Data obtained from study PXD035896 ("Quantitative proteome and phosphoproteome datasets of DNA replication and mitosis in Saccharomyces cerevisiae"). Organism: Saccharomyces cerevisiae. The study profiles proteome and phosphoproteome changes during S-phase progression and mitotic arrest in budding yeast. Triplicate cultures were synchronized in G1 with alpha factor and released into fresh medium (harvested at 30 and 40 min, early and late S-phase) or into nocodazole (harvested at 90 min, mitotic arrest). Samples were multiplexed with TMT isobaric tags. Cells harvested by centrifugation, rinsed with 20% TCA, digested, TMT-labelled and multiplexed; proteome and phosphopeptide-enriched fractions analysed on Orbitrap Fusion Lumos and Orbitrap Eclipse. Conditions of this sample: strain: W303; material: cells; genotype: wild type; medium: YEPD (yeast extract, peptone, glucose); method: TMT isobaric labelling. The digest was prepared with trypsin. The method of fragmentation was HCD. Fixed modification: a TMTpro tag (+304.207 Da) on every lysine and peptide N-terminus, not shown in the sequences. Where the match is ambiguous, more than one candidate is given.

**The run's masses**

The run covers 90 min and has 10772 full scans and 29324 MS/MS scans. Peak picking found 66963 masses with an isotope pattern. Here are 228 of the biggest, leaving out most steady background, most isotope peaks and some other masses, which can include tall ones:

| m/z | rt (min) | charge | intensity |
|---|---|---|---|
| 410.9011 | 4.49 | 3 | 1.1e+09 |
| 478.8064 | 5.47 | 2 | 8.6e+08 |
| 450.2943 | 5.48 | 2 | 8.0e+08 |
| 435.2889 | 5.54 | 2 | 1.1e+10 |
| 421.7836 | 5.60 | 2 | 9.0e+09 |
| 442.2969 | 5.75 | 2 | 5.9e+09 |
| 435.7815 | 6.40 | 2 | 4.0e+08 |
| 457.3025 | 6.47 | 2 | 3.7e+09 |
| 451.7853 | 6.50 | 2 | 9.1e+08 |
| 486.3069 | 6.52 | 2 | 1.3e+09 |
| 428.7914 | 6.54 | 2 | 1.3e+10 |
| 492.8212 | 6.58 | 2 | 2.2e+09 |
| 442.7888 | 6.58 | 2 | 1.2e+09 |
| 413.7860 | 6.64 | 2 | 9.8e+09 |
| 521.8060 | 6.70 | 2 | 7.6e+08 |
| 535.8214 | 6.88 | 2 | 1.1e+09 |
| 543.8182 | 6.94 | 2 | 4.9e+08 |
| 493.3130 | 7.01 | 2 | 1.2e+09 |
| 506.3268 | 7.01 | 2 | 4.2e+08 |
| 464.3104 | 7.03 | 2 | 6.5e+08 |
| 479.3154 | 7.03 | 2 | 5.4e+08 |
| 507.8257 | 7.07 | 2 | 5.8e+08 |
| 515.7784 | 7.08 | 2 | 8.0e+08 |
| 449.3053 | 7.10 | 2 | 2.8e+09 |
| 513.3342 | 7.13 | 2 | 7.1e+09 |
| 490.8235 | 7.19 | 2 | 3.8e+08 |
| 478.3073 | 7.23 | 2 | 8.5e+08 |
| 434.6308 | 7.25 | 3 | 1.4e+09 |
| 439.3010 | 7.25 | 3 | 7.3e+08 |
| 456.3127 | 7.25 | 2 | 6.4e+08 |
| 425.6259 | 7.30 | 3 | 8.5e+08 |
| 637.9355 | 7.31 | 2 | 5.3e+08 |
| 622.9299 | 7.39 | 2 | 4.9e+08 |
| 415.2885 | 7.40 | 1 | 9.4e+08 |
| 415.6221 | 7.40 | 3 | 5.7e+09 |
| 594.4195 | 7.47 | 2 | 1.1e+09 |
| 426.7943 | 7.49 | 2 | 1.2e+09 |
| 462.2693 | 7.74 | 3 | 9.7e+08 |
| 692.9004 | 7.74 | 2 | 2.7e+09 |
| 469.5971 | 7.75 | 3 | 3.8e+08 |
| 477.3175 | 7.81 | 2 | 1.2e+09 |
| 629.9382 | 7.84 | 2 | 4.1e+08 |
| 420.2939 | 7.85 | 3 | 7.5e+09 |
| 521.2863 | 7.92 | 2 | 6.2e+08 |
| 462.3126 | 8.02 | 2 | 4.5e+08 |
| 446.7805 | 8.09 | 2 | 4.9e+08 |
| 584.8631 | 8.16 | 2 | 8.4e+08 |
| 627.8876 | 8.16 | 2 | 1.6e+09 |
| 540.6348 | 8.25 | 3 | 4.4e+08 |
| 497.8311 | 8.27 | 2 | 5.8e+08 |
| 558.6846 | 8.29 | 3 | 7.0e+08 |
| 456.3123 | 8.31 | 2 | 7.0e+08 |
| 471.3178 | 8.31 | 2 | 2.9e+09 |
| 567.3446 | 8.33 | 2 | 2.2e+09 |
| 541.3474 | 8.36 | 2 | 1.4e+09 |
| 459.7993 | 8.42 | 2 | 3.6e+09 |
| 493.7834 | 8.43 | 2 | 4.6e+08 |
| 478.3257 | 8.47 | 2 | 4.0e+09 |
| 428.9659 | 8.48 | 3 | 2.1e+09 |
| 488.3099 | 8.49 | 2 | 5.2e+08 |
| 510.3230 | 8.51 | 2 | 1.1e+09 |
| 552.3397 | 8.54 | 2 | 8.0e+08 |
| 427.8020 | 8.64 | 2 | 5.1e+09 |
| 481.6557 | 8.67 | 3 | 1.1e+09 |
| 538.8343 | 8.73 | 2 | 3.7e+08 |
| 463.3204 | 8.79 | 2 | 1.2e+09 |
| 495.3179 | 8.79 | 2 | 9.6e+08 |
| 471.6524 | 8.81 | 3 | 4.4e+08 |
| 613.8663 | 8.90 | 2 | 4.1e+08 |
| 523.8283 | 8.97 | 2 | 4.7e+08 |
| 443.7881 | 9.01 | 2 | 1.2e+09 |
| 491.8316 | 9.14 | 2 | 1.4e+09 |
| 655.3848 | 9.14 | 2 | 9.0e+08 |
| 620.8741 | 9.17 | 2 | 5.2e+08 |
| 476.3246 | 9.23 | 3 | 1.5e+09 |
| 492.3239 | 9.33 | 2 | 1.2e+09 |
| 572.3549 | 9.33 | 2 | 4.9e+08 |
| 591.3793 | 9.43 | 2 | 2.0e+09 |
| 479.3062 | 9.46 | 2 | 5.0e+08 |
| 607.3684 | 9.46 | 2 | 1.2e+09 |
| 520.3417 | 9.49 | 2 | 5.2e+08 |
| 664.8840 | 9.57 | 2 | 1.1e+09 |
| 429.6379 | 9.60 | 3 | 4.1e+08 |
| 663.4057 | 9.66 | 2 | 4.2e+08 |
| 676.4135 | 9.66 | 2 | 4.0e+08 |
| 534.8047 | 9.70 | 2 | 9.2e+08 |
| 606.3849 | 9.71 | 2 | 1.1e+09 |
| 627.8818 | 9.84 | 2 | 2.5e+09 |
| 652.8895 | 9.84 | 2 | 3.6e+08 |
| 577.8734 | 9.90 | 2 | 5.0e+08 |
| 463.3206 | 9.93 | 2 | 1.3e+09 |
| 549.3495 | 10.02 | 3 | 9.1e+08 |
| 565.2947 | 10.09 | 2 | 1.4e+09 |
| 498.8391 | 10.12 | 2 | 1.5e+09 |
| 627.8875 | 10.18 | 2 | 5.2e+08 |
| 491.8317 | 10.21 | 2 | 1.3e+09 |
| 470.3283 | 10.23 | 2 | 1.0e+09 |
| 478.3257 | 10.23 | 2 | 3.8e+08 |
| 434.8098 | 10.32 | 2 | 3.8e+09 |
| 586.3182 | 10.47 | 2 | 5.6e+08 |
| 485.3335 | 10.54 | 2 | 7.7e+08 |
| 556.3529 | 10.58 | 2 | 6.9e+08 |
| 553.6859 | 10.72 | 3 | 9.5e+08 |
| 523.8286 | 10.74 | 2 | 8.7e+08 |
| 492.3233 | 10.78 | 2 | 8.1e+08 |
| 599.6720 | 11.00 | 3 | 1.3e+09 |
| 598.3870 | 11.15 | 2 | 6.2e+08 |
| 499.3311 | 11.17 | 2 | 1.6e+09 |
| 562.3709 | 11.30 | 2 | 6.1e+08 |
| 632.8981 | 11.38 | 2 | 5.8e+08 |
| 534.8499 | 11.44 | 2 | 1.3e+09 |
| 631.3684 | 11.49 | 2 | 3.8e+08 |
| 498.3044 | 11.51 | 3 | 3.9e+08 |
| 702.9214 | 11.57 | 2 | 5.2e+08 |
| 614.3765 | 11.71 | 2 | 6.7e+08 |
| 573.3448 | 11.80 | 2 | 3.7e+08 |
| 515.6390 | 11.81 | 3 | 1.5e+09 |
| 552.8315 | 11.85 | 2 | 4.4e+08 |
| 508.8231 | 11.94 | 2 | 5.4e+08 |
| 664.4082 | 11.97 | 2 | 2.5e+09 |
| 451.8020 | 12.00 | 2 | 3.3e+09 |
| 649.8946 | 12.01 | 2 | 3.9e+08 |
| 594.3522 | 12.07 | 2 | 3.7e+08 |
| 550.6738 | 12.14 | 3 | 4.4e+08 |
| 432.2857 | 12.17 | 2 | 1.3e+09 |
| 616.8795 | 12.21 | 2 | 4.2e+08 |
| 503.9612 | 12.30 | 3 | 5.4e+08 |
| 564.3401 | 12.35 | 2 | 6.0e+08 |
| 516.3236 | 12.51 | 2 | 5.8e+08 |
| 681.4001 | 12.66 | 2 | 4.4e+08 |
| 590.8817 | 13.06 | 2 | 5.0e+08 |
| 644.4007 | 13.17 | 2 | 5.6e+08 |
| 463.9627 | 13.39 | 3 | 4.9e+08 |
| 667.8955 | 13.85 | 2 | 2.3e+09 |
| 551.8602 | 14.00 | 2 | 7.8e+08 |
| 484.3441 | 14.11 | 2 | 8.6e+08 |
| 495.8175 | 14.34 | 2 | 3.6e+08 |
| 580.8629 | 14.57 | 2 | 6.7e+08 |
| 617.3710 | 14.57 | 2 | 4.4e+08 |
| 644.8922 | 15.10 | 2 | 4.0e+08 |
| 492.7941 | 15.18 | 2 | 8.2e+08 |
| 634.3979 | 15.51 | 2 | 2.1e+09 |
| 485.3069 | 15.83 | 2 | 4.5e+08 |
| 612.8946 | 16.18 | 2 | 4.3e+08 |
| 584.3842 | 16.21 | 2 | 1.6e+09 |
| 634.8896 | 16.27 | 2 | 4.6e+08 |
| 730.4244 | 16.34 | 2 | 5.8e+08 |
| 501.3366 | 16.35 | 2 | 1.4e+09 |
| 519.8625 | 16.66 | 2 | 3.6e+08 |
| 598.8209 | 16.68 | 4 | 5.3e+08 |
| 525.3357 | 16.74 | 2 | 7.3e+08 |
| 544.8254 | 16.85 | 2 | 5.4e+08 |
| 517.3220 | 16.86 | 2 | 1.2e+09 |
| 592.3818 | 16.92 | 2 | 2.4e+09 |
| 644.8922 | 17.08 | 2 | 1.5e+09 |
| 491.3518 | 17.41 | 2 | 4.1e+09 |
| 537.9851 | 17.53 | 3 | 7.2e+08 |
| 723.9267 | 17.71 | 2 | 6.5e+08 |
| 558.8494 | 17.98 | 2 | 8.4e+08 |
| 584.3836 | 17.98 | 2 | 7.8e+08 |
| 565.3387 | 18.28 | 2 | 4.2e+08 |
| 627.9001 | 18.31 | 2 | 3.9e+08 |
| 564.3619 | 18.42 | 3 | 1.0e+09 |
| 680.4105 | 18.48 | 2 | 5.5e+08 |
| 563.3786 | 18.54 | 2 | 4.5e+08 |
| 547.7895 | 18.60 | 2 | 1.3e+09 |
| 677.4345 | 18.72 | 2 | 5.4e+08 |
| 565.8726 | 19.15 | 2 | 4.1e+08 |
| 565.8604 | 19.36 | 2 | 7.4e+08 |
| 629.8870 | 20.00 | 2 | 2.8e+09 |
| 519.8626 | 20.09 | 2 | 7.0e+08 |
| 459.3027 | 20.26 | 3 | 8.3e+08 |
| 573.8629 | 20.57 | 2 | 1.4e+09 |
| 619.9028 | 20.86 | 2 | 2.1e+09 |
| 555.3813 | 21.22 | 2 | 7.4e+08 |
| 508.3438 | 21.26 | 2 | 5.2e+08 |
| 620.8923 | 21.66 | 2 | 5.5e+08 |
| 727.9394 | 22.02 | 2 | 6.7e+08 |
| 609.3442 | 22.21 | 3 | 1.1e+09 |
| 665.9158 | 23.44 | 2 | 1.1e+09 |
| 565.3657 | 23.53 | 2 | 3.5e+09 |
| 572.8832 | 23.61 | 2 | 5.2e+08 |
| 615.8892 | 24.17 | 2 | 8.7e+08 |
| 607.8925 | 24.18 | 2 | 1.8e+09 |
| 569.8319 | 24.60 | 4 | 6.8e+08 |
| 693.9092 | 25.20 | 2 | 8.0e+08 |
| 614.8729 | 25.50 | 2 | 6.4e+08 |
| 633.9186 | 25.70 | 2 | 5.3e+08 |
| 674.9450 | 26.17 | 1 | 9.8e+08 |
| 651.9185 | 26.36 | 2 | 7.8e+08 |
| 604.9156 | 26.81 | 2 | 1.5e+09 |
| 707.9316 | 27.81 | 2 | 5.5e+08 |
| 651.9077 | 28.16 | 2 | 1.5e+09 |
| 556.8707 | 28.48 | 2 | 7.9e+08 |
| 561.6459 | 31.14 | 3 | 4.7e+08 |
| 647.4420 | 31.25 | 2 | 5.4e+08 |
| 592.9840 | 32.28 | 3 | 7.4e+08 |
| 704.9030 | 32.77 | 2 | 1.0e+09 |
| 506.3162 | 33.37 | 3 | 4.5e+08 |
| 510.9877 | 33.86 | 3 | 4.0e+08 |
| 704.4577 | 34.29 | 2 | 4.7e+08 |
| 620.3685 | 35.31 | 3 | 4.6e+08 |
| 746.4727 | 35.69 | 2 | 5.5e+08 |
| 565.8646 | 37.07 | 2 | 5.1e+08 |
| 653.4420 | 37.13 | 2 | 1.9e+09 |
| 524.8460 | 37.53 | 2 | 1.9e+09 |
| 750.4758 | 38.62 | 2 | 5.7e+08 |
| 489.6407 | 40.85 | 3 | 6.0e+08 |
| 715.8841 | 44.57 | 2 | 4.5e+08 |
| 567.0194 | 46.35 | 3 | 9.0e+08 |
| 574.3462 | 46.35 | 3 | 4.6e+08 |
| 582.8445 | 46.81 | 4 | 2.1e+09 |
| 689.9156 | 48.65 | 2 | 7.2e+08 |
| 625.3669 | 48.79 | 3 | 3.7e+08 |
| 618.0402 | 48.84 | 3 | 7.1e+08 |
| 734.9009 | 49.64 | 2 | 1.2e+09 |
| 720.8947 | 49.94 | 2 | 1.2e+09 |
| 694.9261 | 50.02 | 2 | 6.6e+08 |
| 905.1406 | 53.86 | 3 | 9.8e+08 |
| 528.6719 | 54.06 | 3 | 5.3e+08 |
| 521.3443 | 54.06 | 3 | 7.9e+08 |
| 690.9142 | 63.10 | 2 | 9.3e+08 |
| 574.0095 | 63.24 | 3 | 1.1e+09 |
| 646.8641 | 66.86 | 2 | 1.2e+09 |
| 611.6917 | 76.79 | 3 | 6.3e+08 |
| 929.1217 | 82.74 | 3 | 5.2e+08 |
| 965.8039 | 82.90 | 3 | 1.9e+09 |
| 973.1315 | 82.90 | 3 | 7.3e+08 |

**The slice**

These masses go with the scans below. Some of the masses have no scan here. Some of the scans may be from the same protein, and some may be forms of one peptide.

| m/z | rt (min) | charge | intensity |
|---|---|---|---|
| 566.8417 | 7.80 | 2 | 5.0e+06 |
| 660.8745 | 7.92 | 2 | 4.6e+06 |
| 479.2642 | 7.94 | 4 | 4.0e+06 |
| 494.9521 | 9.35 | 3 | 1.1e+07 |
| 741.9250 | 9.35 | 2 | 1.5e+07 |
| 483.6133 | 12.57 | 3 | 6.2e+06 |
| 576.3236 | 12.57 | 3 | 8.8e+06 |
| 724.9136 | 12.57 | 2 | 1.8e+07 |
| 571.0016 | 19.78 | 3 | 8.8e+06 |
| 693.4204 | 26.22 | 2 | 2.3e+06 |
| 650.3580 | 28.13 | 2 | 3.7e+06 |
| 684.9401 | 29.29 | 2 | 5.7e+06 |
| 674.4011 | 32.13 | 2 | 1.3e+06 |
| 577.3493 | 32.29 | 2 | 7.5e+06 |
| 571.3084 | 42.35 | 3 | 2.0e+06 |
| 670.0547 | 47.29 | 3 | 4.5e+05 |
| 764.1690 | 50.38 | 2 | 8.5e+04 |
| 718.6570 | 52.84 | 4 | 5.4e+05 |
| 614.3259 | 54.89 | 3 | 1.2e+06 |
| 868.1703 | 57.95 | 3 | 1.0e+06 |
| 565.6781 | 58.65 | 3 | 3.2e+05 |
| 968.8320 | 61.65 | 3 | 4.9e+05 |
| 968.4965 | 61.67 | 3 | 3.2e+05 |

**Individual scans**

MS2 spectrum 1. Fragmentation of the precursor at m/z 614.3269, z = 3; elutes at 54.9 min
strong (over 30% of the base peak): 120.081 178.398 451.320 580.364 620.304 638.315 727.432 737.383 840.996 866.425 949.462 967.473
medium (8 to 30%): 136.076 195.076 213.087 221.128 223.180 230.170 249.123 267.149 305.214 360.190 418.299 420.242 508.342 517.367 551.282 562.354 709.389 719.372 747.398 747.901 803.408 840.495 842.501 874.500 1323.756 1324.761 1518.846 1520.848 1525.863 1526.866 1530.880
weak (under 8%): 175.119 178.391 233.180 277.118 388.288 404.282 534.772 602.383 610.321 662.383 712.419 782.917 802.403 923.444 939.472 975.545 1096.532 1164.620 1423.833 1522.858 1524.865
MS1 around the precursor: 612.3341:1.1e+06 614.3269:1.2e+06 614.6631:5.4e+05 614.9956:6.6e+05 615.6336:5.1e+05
Labelled peaks: 451.320 y1, 580.364 y2, 727.432 y3, 874.500 y4, 975.545 y5, 420.242 b1, 551.282 b2, 638.315 b3, 737.383 b4, 866.425 b5, 967.473 b6, 562.354 y2-18, 620.304 b3-18, 719.372 b4-18, 949.462 b6-18, 1096.532 b7-18, 610.321 a3, 709.389 a4, 939.472 a6, 221.128 internal TF-28, 249.123 internal TF, 277.118 internal FE, 120.081 F immonium, 305.214 tag ion
Candidate peptides:
1. DMSVETFFEK (prob. 99%)
From: Nucleolar complex protein 2 (NOC2, P39744)

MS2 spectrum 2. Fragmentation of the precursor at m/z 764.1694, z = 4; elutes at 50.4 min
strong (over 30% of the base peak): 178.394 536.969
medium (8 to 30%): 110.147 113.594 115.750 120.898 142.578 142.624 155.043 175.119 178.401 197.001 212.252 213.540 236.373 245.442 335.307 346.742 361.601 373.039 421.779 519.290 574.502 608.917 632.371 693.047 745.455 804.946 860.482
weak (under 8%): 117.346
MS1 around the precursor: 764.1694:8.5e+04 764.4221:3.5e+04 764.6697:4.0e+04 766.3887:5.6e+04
Labelled peaks: nothing assigned
Candidate peptides: unassigned

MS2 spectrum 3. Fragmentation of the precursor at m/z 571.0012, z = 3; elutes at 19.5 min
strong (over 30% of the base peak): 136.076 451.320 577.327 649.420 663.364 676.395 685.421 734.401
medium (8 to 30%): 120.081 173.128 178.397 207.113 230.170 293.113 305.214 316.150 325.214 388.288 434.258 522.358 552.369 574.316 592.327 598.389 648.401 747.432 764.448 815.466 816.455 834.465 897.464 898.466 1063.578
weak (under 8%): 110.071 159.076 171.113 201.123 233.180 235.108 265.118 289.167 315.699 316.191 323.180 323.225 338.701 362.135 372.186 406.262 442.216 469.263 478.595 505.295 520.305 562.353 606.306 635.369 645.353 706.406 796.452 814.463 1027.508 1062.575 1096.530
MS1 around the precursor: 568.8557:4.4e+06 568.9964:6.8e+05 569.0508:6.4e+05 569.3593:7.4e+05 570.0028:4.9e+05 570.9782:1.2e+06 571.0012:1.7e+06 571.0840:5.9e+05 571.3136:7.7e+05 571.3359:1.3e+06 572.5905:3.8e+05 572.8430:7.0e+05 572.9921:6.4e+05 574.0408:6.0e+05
Labelled peaks: 451.320 y1, 552.369 y2, 649.420 y3, 325.214 y3^2+, 764.448 y4, 406.262 b1, 520.305 b2, 577.327 b3, 676.395 b4, 747.432 b5, 834.465 b6, 1062.575 b8, 816.455 b6-18, 648.401 a4, 316.150 internal SLD, 305.214 tag ion, 1063.578 b8 iso1
Candidate peptides:
1. TNGVASLDPTK (prob. 99%)
From: Protein PET117, mitochondrial (PET117, Q02771)

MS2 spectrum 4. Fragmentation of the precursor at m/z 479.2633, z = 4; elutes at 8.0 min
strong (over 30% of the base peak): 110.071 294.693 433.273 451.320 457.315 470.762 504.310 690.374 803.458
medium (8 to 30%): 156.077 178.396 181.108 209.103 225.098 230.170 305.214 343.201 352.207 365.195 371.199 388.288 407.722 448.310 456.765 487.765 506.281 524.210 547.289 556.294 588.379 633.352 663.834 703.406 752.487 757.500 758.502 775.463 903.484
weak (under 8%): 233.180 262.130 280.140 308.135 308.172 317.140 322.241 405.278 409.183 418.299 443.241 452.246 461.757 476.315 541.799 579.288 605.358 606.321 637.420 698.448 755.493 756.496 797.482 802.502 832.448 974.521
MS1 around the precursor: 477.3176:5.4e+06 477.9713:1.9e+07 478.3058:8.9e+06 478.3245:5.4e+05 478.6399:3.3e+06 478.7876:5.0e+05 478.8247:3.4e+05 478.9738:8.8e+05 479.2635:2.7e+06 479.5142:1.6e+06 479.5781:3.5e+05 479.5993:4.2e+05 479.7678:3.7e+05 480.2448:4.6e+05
Labelled peaks: nothing assigned
Candidate peptides: no confident match

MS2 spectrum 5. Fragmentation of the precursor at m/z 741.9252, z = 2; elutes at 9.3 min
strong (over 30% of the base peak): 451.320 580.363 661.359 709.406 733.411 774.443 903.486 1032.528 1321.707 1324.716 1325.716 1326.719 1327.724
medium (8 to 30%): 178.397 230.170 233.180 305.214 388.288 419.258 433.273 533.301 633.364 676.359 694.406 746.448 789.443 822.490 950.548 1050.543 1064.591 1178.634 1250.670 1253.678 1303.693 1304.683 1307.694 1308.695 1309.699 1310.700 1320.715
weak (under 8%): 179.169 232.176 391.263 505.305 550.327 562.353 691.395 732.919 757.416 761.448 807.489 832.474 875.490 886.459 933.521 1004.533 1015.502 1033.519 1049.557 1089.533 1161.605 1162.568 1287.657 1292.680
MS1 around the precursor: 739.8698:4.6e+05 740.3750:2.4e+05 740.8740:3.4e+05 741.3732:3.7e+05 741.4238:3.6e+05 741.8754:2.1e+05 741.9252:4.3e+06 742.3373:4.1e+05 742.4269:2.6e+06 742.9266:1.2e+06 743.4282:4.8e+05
Labelled peaks: 451.320 y1, 580.363 y2, 709.406 y3, 822.490 y4, 950.548 y5, 1064.591 y6, 419.258 b1, 533.301 b2, 661.359 b3, 774.443 b4, 903.486 b5, 1032.528 b6, 562.353 y2-18, 691.395 y3-18, 933.521 y5-17, 757.416 b4-17, 886.459 b5-17, 1015.502 b6-17, 391.263 a1, 505.305 a2, 633.364 a3, 746.448 a4, 875.490 a5, 1004.533 a6, 732.919 parent-18^2+, 733.411 parent-17^2+, 305.214 tag ion
Candidate peptides:
1. NNQIEEK (prob. 95%)
From: Nuclear segregation protein BFR1 (BFR1, P38934)

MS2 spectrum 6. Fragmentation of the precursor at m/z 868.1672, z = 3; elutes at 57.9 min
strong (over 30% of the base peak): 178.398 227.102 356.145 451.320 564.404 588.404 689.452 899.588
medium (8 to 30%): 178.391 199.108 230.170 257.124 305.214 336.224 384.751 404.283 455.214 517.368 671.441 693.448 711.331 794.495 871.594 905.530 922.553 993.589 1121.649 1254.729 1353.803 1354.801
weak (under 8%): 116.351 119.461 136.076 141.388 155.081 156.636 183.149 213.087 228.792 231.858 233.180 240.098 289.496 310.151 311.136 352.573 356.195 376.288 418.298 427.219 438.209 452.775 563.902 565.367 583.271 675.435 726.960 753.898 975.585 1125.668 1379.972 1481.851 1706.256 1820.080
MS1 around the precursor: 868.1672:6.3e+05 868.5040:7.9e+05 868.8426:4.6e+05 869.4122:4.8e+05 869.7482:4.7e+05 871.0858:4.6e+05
Labelled peaks: 451.320 y1, 564.404 y2, 693.448 y3, 794.495 y4, 922.553 y5, 993.589 y6, 1121.649 y7, 404.283 b1, 517.368 b2, 588.404 b3, 689.452 b4, 899.588 b6, 1254.729 b9, 1353.803 b10, 1481.851 b11, 675.435 y3-18, 905.530 y5-17, 452.775 y5-18^2+, 975.585 y6-18, 671.441 b4-18, 376.288 a1, 871.594 a6, 199.108 internal TP, 227.102 internal PE, 257.124 internal QQ, 356.145 internal PEE, 356.195 internal VQQ, 455.214 internal PEEV, 583.271 internal PEEVQ, 711.331 internal PEEVQQ, 305.214 tag ion, 1354.801 b10 iso1
Candidate peptides:
1. VLATPIPEEVQQAQTEIK (prob. 99%)
From: Small ribosomal subunit protein uS7 (RPS5, P26783)

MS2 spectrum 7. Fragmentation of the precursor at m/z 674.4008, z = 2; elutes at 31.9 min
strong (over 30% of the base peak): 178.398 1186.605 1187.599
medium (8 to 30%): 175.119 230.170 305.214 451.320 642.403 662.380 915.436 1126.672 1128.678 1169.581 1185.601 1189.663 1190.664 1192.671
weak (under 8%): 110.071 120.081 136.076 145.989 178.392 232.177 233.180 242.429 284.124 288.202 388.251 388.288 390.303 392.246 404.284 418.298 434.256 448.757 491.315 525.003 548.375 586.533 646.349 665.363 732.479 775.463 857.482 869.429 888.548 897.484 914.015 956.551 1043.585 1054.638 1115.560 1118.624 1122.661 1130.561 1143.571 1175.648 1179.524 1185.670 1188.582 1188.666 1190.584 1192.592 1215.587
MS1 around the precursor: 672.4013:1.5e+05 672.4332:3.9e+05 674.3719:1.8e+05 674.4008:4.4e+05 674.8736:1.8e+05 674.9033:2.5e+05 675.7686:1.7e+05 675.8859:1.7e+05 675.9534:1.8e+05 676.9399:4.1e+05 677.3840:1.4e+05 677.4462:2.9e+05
Labelled peaks: 175.119 y1, 857.482 y8, 956.551 y9, 392.246 b1, 491.315 b2, 662.380 b4, 775.463 b5, 888.548 b6, 305.214 tag ion
Candidate peptides:
1. SVGNLILGDR (prob. 80%)
From: ATPase family gene 2 protein (AFG2, P32794), if the peptide is right

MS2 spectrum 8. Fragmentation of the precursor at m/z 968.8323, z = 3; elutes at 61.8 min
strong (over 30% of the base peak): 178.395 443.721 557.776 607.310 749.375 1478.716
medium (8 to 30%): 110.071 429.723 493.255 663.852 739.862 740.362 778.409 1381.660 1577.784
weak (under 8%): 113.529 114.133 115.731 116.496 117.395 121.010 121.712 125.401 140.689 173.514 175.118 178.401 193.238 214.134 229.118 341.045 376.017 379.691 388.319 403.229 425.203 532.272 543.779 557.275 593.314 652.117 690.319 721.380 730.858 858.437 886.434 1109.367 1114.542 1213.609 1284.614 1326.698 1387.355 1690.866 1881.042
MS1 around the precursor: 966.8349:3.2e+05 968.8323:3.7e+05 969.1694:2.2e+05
Labelled peaks: 175.118 y1, 403.229 y3, 532.272 y4, 778.409 y6, 1284.614 y10, 1381.660 y11, 1478.716 y12, 739.862 y12^2+, 1577.784 y13, 1690.866 y14, 749.375 b4, 886.434 b5, 443.721 b5^2+, 493.255 b6^2+, 1114.542 b7, 557.776 b7^2+, 1213.609 b8, 607.310 b8^2+, 1326.698 b9, 663.852 b9^2+, 730.858 y12-18^2+, 721.380 a4, 858.437 a5, 229.118 internal VE, 425.203 internal PPTE, 110.071 H immonium, 740.362 y12^2+ iso1
Candidate peptides:
1. NNSEHVEVLVPPTEFEFVEVER at M+1 (prob. 99%)
From: Uncharacterized protein YNL050C (YNL050C, P53952)

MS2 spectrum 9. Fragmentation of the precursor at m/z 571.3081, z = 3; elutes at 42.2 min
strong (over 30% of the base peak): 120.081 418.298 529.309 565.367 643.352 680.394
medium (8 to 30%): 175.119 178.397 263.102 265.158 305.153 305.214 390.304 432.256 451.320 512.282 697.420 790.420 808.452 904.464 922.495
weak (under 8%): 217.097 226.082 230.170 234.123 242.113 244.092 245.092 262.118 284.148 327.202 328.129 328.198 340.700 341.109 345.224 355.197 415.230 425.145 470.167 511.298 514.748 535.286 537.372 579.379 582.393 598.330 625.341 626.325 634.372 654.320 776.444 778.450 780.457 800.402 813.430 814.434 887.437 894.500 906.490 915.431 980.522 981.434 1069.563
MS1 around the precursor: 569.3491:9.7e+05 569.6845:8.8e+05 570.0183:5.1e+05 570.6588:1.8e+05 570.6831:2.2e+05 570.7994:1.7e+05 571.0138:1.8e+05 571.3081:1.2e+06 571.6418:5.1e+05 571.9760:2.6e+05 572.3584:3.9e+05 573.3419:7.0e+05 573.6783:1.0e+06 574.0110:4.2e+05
Labelled peaks: 175.119 y1, 345.224 y3, 432.256 y4, 529.309 y5, 265.158 y5^2+, 643.352 y6, 790.420 y7, 904.464 y8, 418.298 b1, 565.367 b2, 680.394 b3, 808.452 b4, 922.495 b5, 1069.563 b6, 328.198 y3-17, 415.230 y4-17, 511.298 y5-18, 512.282 y5-17, 625.341 y6-18, 626.325 y6-17, 887.437 y8-17, 390.304 a1, 537.372 a2, 780.457 a4, 894.500 a5, 234.123 internal NF-28, 242.113 internal PSG, 244.092 internal DQ, 262.118 internal NF, 263.102 internal FD, 355.197 internal PSGI, 120.081 F immonium, 305.214 tag ion
Candidate peptides:
1. IFDQNFNPSGIR (prob. 99%)
From: Small ribosomal subunit protein mS33 (RSM27, P53305)

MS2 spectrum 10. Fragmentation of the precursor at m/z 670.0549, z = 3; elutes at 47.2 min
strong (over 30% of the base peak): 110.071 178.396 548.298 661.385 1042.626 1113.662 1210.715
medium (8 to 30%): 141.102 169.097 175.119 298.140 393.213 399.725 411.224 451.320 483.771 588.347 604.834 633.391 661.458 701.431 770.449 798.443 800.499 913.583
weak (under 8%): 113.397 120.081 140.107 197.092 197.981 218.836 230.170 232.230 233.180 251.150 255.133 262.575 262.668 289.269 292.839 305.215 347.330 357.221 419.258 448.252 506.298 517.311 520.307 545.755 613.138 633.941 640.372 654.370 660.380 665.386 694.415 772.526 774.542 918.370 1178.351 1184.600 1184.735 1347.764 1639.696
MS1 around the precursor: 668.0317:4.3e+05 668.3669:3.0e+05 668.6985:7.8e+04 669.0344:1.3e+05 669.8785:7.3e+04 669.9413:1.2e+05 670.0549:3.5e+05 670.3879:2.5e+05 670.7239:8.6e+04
Labelled peaks: 175.119 y1, 517.311 y4, 588.347 y5, 701.431 y6, 800.499 y7, 913.583 y8, 1042.626 y9, 1113.662 y10, 1210.715 y11, 1347.764 y12, 419.258 b1, 548.298 b2, 661.385 b3, 798.443 b4, 399.725 b4^2+, 448.252 b5^2+, 483.771 b6^2+, 604.834 b8^2+, 654.370 b9^2+, 665.386 y12-18^2+, 520.307 a2, 633.391 a3, 770.449 a4, 141.102 internal PA-28, 169.097 internal PA, 251.150 internal LH, 298.140 internal PAE, 411.224 internal PAEL, 110.071 H immonium, 305.215 tag ion
Candidate peptides:
1. NELHPAELVLAQTLR (prob. 99%)
From: SWIRM domain-containing protein FUN19 (FUN19, P28003)

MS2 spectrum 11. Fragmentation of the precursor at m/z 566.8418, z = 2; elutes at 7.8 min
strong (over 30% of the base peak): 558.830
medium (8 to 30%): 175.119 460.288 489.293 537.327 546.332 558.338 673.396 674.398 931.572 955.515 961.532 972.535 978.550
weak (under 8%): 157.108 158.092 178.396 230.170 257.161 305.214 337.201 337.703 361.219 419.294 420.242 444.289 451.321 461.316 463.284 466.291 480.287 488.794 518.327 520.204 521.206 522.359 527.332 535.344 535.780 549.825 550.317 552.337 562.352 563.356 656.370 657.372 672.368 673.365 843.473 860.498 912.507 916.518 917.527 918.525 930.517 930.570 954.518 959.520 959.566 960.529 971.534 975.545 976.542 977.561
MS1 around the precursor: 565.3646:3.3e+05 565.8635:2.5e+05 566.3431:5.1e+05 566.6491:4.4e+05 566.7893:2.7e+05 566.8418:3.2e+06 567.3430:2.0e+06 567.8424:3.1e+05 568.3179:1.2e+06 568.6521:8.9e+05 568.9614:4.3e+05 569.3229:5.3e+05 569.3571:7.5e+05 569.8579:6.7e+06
Labelled peaks: 175.119 y1, 361.219 y3, 460.288 y4, 672.368 y6, 461.316 b1, 673.396 b3, 157.108 y1-18, 158.092 y1-17, 257.161 y2-17, 656.370 b3-17, 305.214 tag ion
Candidate peptides:
1. RPDVSVR (prob. 85%)
From: Nuclear segregation protein BFR1 (BFR1, P38934)

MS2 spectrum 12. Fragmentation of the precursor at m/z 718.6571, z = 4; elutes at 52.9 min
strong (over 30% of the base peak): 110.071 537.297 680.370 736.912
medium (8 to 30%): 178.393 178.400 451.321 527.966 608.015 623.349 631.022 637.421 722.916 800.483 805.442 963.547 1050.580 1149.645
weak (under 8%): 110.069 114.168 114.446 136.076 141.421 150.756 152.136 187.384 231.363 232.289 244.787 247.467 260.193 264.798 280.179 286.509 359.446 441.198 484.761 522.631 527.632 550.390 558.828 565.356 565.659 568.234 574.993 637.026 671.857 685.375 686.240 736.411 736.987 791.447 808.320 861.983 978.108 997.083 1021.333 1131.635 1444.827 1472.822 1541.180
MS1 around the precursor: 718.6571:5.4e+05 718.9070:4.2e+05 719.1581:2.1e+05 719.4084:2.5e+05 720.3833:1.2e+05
Labelled peaks: 451.321 y1, 550.390 y2, 637.421 y3, 800.483 y4, 963.547 y5, 1050.580 y6, 1149.645 y7, 558.828 b7^2+, 623.349 b8^2+, 680.370 b9^2+, 1472.822 b10, 736.912 b10^2+, 805.442 b11^2+, 537.297 b11^3+, 861.983 b12^2+, 574.993 b12^3+, 608.015 b13^3+, 637.026 b14^3+, 1131.635 y7-18, 671.857 b9-17^2+, 1444.827 a10, 110.071 H immonium, 136.076 Y immonium
Candidate peptides:
1. RPPFNSIENLHIVSYYSVK (prob. 99%)
From: Transcriptional regulator MIT1 (MIT1, P40002)

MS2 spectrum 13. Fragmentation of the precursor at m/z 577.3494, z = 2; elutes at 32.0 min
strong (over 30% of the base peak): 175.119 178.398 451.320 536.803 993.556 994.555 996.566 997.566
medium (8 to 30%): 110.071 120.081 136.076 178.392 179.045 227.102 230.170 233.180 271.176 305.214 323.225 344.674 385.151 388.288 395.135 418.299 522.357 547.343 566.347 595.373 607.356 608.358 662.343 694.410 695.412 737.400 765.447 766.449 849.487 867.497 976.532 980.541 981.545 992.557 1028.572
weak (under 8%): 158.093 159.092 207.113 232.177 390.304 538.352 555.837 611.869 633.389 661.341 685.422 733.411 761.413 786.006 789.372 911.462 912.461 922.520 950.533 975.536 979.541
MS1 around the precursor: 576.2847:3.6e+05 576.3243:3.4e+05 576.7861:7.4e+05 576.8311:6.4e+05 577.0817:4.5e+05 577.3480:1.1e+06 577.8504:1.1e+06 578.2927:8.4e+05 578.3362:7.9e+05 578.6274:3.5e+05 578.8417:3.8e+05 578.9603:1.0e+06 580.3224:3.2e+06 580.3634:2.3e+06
Labelled peaks: 175.119 y1, 607.356 y5, 418.299 b1, 547.343 b2, 694.410 b3, 765.447 b4, 158.093 y1-17, 271.176 y2-17, 390.304 a1, 120.081 F immonium, 305.214 tag ion
Candidate peptides:
1. LEFATIR (prob. 50%)
From: Proteasome subunit alpha type-3 (PRE9, P23638), if the peptide is right

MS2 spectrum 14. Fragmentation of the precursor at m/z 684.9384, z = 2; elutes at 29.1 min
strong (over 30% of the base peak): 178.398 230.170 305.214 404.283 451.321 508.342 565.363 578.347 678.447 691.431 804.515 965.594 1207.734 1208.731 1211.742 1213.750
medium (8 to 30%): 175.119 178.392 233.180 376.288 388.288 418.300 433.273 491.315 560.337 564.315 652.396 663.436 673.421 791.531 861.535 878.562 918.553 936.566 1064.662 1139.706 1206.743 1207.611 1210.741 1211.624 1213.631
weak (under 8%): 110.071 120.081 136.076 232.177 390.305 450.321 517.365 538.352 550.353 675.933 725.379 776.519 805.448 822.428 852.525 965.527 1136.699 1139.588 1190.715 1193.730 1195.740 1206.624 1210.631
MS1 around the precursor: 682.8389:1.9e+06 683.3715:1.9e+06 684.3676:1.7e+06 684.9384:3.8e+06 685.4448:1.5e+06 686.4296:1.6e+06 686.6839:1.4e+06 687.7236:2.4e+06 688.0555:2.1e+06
Labelled peaks: 451.321 y1, 508.342 y2, 565.363 y3, 678.447 y4, 791.531 y5, 878.562 y6, 965.594 y7, 404.283 b1, 491.315 b2, 578.347 b3, 691.431 b4, 804.515 b5, 861.535 b6, 918.553 b7, 560.337 b3-18, 673.421 b4-18, 376.288 a1, 550.353 a3, 663.436 a4, 776.519 a5, 675.933 parent-18^2+, 305.214 tag ion
Candidate peptides:
1. VSSIIGGK (prob. 99%)
From: Alanine--tRNA ligase, mitochondrial (ALA1, P40825)

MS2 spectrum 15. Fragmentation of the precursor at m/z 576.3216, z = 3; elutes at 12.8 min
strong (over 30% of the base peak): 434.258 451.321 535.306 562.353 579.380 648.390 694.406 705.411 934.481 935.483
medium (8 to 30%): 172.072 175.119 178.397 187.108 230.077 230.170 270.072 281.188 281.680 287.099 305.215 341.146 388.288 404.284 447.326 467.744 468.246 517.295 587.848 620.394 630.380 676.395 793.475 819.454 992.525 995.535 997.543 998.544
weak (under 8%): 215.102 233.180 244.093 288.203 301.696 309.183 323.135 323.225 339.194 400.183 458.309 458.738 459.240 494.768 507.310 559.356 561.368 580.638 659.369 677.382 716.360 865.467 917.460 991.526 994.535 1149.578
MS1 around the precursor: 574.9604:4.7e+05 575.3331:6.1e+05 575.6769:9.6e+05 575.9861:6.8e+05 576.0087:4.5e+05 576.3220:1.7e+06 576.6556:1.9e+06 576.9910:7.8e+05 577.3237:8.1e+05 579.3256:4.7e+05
Labelled peaks: 451.321 y1, 579.380 y2, 694.406 y3, 793.475 y4, 434.258 b1, 535.306 b2, 648.390 b3, 705.411 b4, 819.454 b5, 934.481 b6, 561.368 y2-18, 562.353 y2-17, 281.680 y2-17^2+, 676.395 y3-18, 677.382 y3-17, 339.194 y3-17^2+, 517.295 b2-18, 630.380 b3-18, 917.460 b6-17, 507.310 a2, 620.394 a3, 172.072 internal GN, 187.108 internal DV-28, 215.102 internal DV, 230.077 internal ND, 244.093 internal DQ, 287.099 internal GND, 400.183 internal LGND, 305.215 tag ion, 935.483 b6 iso1
Candidate peptides:
1. ETLGNDVDQK (prob. 99%)
From: Alanine--tRNA ligase, mitochondrial (ALA1, P40825)

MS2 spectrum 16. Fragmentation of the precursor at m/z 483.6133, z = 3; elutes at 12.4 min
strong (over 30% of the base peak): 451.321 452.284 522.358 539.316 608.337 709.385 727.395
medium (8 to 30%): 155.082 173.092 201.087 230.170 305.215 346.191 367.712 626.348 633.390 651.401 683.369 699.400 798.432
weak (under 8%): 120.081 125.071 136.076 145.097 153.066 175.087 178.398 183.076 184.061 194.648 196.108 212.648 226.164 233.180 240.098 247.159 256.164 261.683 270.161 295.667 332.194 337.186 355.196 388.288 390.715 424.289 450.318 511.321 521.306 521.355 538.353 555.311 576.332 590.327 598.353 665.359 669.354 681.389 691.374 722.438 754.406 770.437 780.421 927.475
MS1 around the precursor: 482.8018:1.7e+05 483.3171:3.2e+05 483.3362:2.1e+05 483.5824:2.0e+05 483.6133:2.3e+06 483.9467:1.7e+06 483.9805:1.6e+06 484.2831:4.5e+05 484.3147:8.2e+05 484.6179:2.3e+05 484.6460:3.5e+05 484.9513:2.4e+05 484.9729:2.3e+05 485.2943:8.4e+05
Labelled peaks: 451.321 y1, 226.164 y1^2+, 522.358 y2, 261.683 y2^2+, 651.401 y3, 722.438 y4, 452.284 b1, 539.316 b2, 626.348 b3, 727.395 b4, 798.432 b5, 927.475 b6, 633.390 y3-18, 521.306 b2-18, 608.337 b3-18, 709.385 b4-18, 780.421 b5-18, 424.289 a1, 511.321 a2, 598.353 a3, 699.400 a4, 770.437 a5, 145.097 internal TA-28, 155.082 internal TA-18, 173.092 internal TA, 183.076 internal AE-18, 201.087 internal AE, 120.081 F immonium, 305.215 tag ion
Candidate peptides:
1. FSSTAEAK (prob. 99%)
From: Nuclear segregation protein BFR1 (BFR1, P38934)

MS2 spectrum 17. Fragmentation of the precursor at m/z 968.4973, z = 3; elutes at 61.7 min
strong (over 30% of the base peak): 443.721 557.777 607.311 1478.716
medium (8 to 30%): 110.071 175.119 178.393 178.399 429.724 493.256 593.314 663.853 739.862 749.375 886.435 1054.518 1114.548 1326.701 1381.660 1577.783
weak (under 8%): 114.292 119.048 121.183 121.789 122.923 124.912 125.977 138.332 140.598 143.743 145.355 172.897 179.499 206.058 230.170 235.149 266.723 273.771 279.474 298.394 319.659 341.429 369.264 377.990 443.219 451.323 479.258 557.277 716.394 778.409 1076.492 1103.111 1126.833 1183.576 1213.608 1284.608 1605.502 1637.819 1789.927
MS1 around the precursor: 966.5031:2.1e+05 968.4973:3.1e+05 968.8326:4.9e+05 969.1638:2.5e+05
Labelled peaks: 175.119 y1, 778.409 y6, 1054.518 y8, 1183.576 y9, 1284.608 y10, 1381.660 y11, 1478.716 y12, 739.862 y12^2+, 1577.783 y13, 1789.927 y15, 749.375 b4, 886.435 b5, 443.721 b5^2+, 493.256 b6^2+, 1114.548 b7, 557.777 b7^2+, 1213.608 b8, 607.311 b8^2+, 1326.701 b9, 663.853 b9^2+, 110.071 H immonium
Candidate peptides:
1. NNSEHVEVLVPPTEFEFVEVER (prob. 99%)
From: Uncharacterized protein YNL050C (YNL050C, P53952)

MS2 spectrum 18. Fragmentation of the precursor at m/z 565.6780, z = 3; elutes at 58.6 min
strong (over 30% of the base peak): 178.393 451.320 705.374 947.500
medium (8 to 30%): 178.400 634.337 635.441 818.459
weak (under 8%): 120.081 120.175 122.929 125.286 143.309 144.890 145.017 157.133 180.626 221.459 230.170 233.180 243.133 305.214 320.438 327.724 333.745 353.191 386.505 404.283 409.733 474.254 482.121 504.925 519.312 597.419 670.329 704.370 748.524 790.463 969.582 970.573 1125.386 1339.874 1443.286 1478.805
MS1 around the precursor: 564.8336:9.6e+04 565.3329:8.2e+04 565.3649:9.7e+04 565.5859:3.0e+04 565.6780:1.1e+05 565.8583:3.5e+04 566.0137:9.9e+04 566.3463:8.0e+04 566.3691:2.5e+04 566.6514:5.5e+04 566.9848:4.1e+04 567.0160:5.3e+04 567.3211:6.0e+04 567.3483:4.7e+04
Labelled peaks: 451.320 y1, 635.441 y3, 748.524 y4, 404.283 b1, 519.312 b2, 634.337 b3, 705.374 b4, 818.459 b5, 947.500 b6, 790.463 a5, 243.133 internal IE, 305.214 tag ion
Candidate peptides:
1. VDDAIELALK (prob. 99%)
From: Proteasome subunit alpha type-3 (PRE9, P23638)

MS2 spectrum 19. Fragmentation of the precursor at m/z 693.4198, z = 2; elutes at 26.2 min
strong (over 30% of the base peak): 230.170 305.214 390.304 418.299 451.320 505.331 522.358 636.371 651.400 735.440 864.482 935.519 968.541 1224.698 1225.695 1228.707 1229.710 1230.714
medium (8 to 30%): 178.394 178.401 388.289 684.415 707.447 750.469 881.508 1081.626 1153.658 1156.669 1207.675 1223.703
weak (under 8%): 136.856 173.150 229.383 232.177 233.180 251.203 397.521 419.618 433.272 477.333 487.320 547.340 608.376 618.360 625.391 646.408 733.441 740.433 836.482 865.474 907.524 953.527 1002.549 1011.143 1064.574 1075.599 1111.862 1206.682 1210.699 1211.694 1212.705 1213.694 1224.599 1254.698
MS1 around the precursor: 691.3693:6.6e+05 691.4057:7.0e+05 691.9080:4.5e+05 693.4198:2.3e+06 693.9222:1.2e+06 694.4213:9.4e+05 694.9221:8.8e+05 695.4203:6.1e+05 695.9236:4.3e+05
Labelled peaks: 451.320 y1, 522.358 y2, 651.400 y3, 750.469 y4, 881.508 y5, 968.541 y6, 418.299 b1, 505.331 b2, 636.371 b3, 735.440 b4, 864.482 b5, 935.519 b6, 733.441 y4-17, 487.320 b2-18, 618.360 b3-18, 390.304 a1, 477.333 a2, 608.376 a3, 707.447 a4, 836.482 a5, 907.524 a6, 684.415 parent-18^2+, 305.214 tag ion
Candidate peptides:
1. LSMVEAK (prob. 99%)
From: Small ribosomal subunit protein mS33 (RSM27, P53305)

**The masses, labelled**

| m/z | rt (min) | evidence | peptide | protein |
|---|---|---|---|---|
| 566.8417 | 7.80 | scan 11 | RPDVSVR | BFR1 |
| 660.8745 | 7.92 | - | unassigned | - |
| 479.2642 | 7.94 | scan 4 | unassigned | - |
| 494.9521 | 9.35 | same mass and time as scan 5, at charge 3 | NNQIEEK | BFR1 |
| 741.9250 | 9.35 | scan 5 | NNQIEEK | BFR1 |
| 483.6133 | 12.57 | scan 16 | FSSTAEAK | BFR1 |
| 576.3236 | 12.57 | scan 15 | ETLGNDVDQK | ALA1 |
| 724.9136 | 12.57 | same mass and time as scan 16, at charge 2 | FSSTAEAK | BFR1 |
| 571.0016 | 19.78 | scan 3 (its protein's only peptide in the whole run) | TNGVASLDPTK | PET117 (rests on one peptide) |
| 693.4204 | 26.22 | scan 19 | LSMVEAK | RSM27 |
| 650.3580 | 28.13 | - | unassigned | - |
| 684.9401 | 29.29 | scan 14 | VSSIIGGK | ALA1 |
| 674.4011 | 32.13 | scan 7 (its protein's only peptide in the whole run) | SVGNLILGDR (uncertain) | AFG2, if the peptide is right (rests on one peptide) |
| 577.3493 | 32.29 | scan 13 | LEFATIR (uncertain) | PRE9, if the peptide is right |
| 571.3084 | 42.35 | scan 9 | IFDQNFNPSGIR | RSM27 |
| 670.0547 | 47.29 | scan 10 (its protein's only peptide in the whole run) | NELHPAELVLAQTLR | FUN19 (rests on one peptide) |
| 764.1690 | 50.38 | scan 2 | unassigned | - |
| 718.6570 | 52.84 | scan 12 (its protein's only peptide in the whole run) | RPPFNSIENLHIVSYYSVK | MIT1 (rests on one peptide) |
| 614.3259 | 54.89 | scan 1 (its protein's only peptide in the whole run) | DMSVETFFEK | NOC2 (rests on one peptide) |
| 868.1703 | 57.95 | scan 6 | VLATPIPEEVQQAQTEIK | RPS5 |
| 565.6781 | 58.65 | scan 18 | VDDAIELALK | PRE9 |
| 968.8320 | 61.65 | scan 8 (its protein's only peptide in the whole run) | NNSEHVEVLVPPTEFEFVEVER at M+1 | YNL050C (rests on one peptide) |
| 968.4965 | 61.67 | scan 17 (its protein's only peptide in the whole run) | NNSEHVEVLVPPTEFEFVEVER | YNL050C (rests on one peptide) |

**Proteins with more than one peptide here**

- Scans 5, 11 and 16: 3 peptides of Nuclear segregation protein BFR1 (BFR1, P38934). These scans cover residues 10-16, 93-99 and 106-113 of its 470 residues.
- Scans 9 and 19: 2 peptides of Small ribosomal subunit protein mS33 (RSM27, P53305). These scans cover residues 18-29 and 77-83 of its 110 residues.
- Scans 14 and 15: 2 peptides of Alanine--tRNA ligase, mitochondrial (ALA1, P40825). These scans cover residues 637-646 and 941-948 of its 983 residues.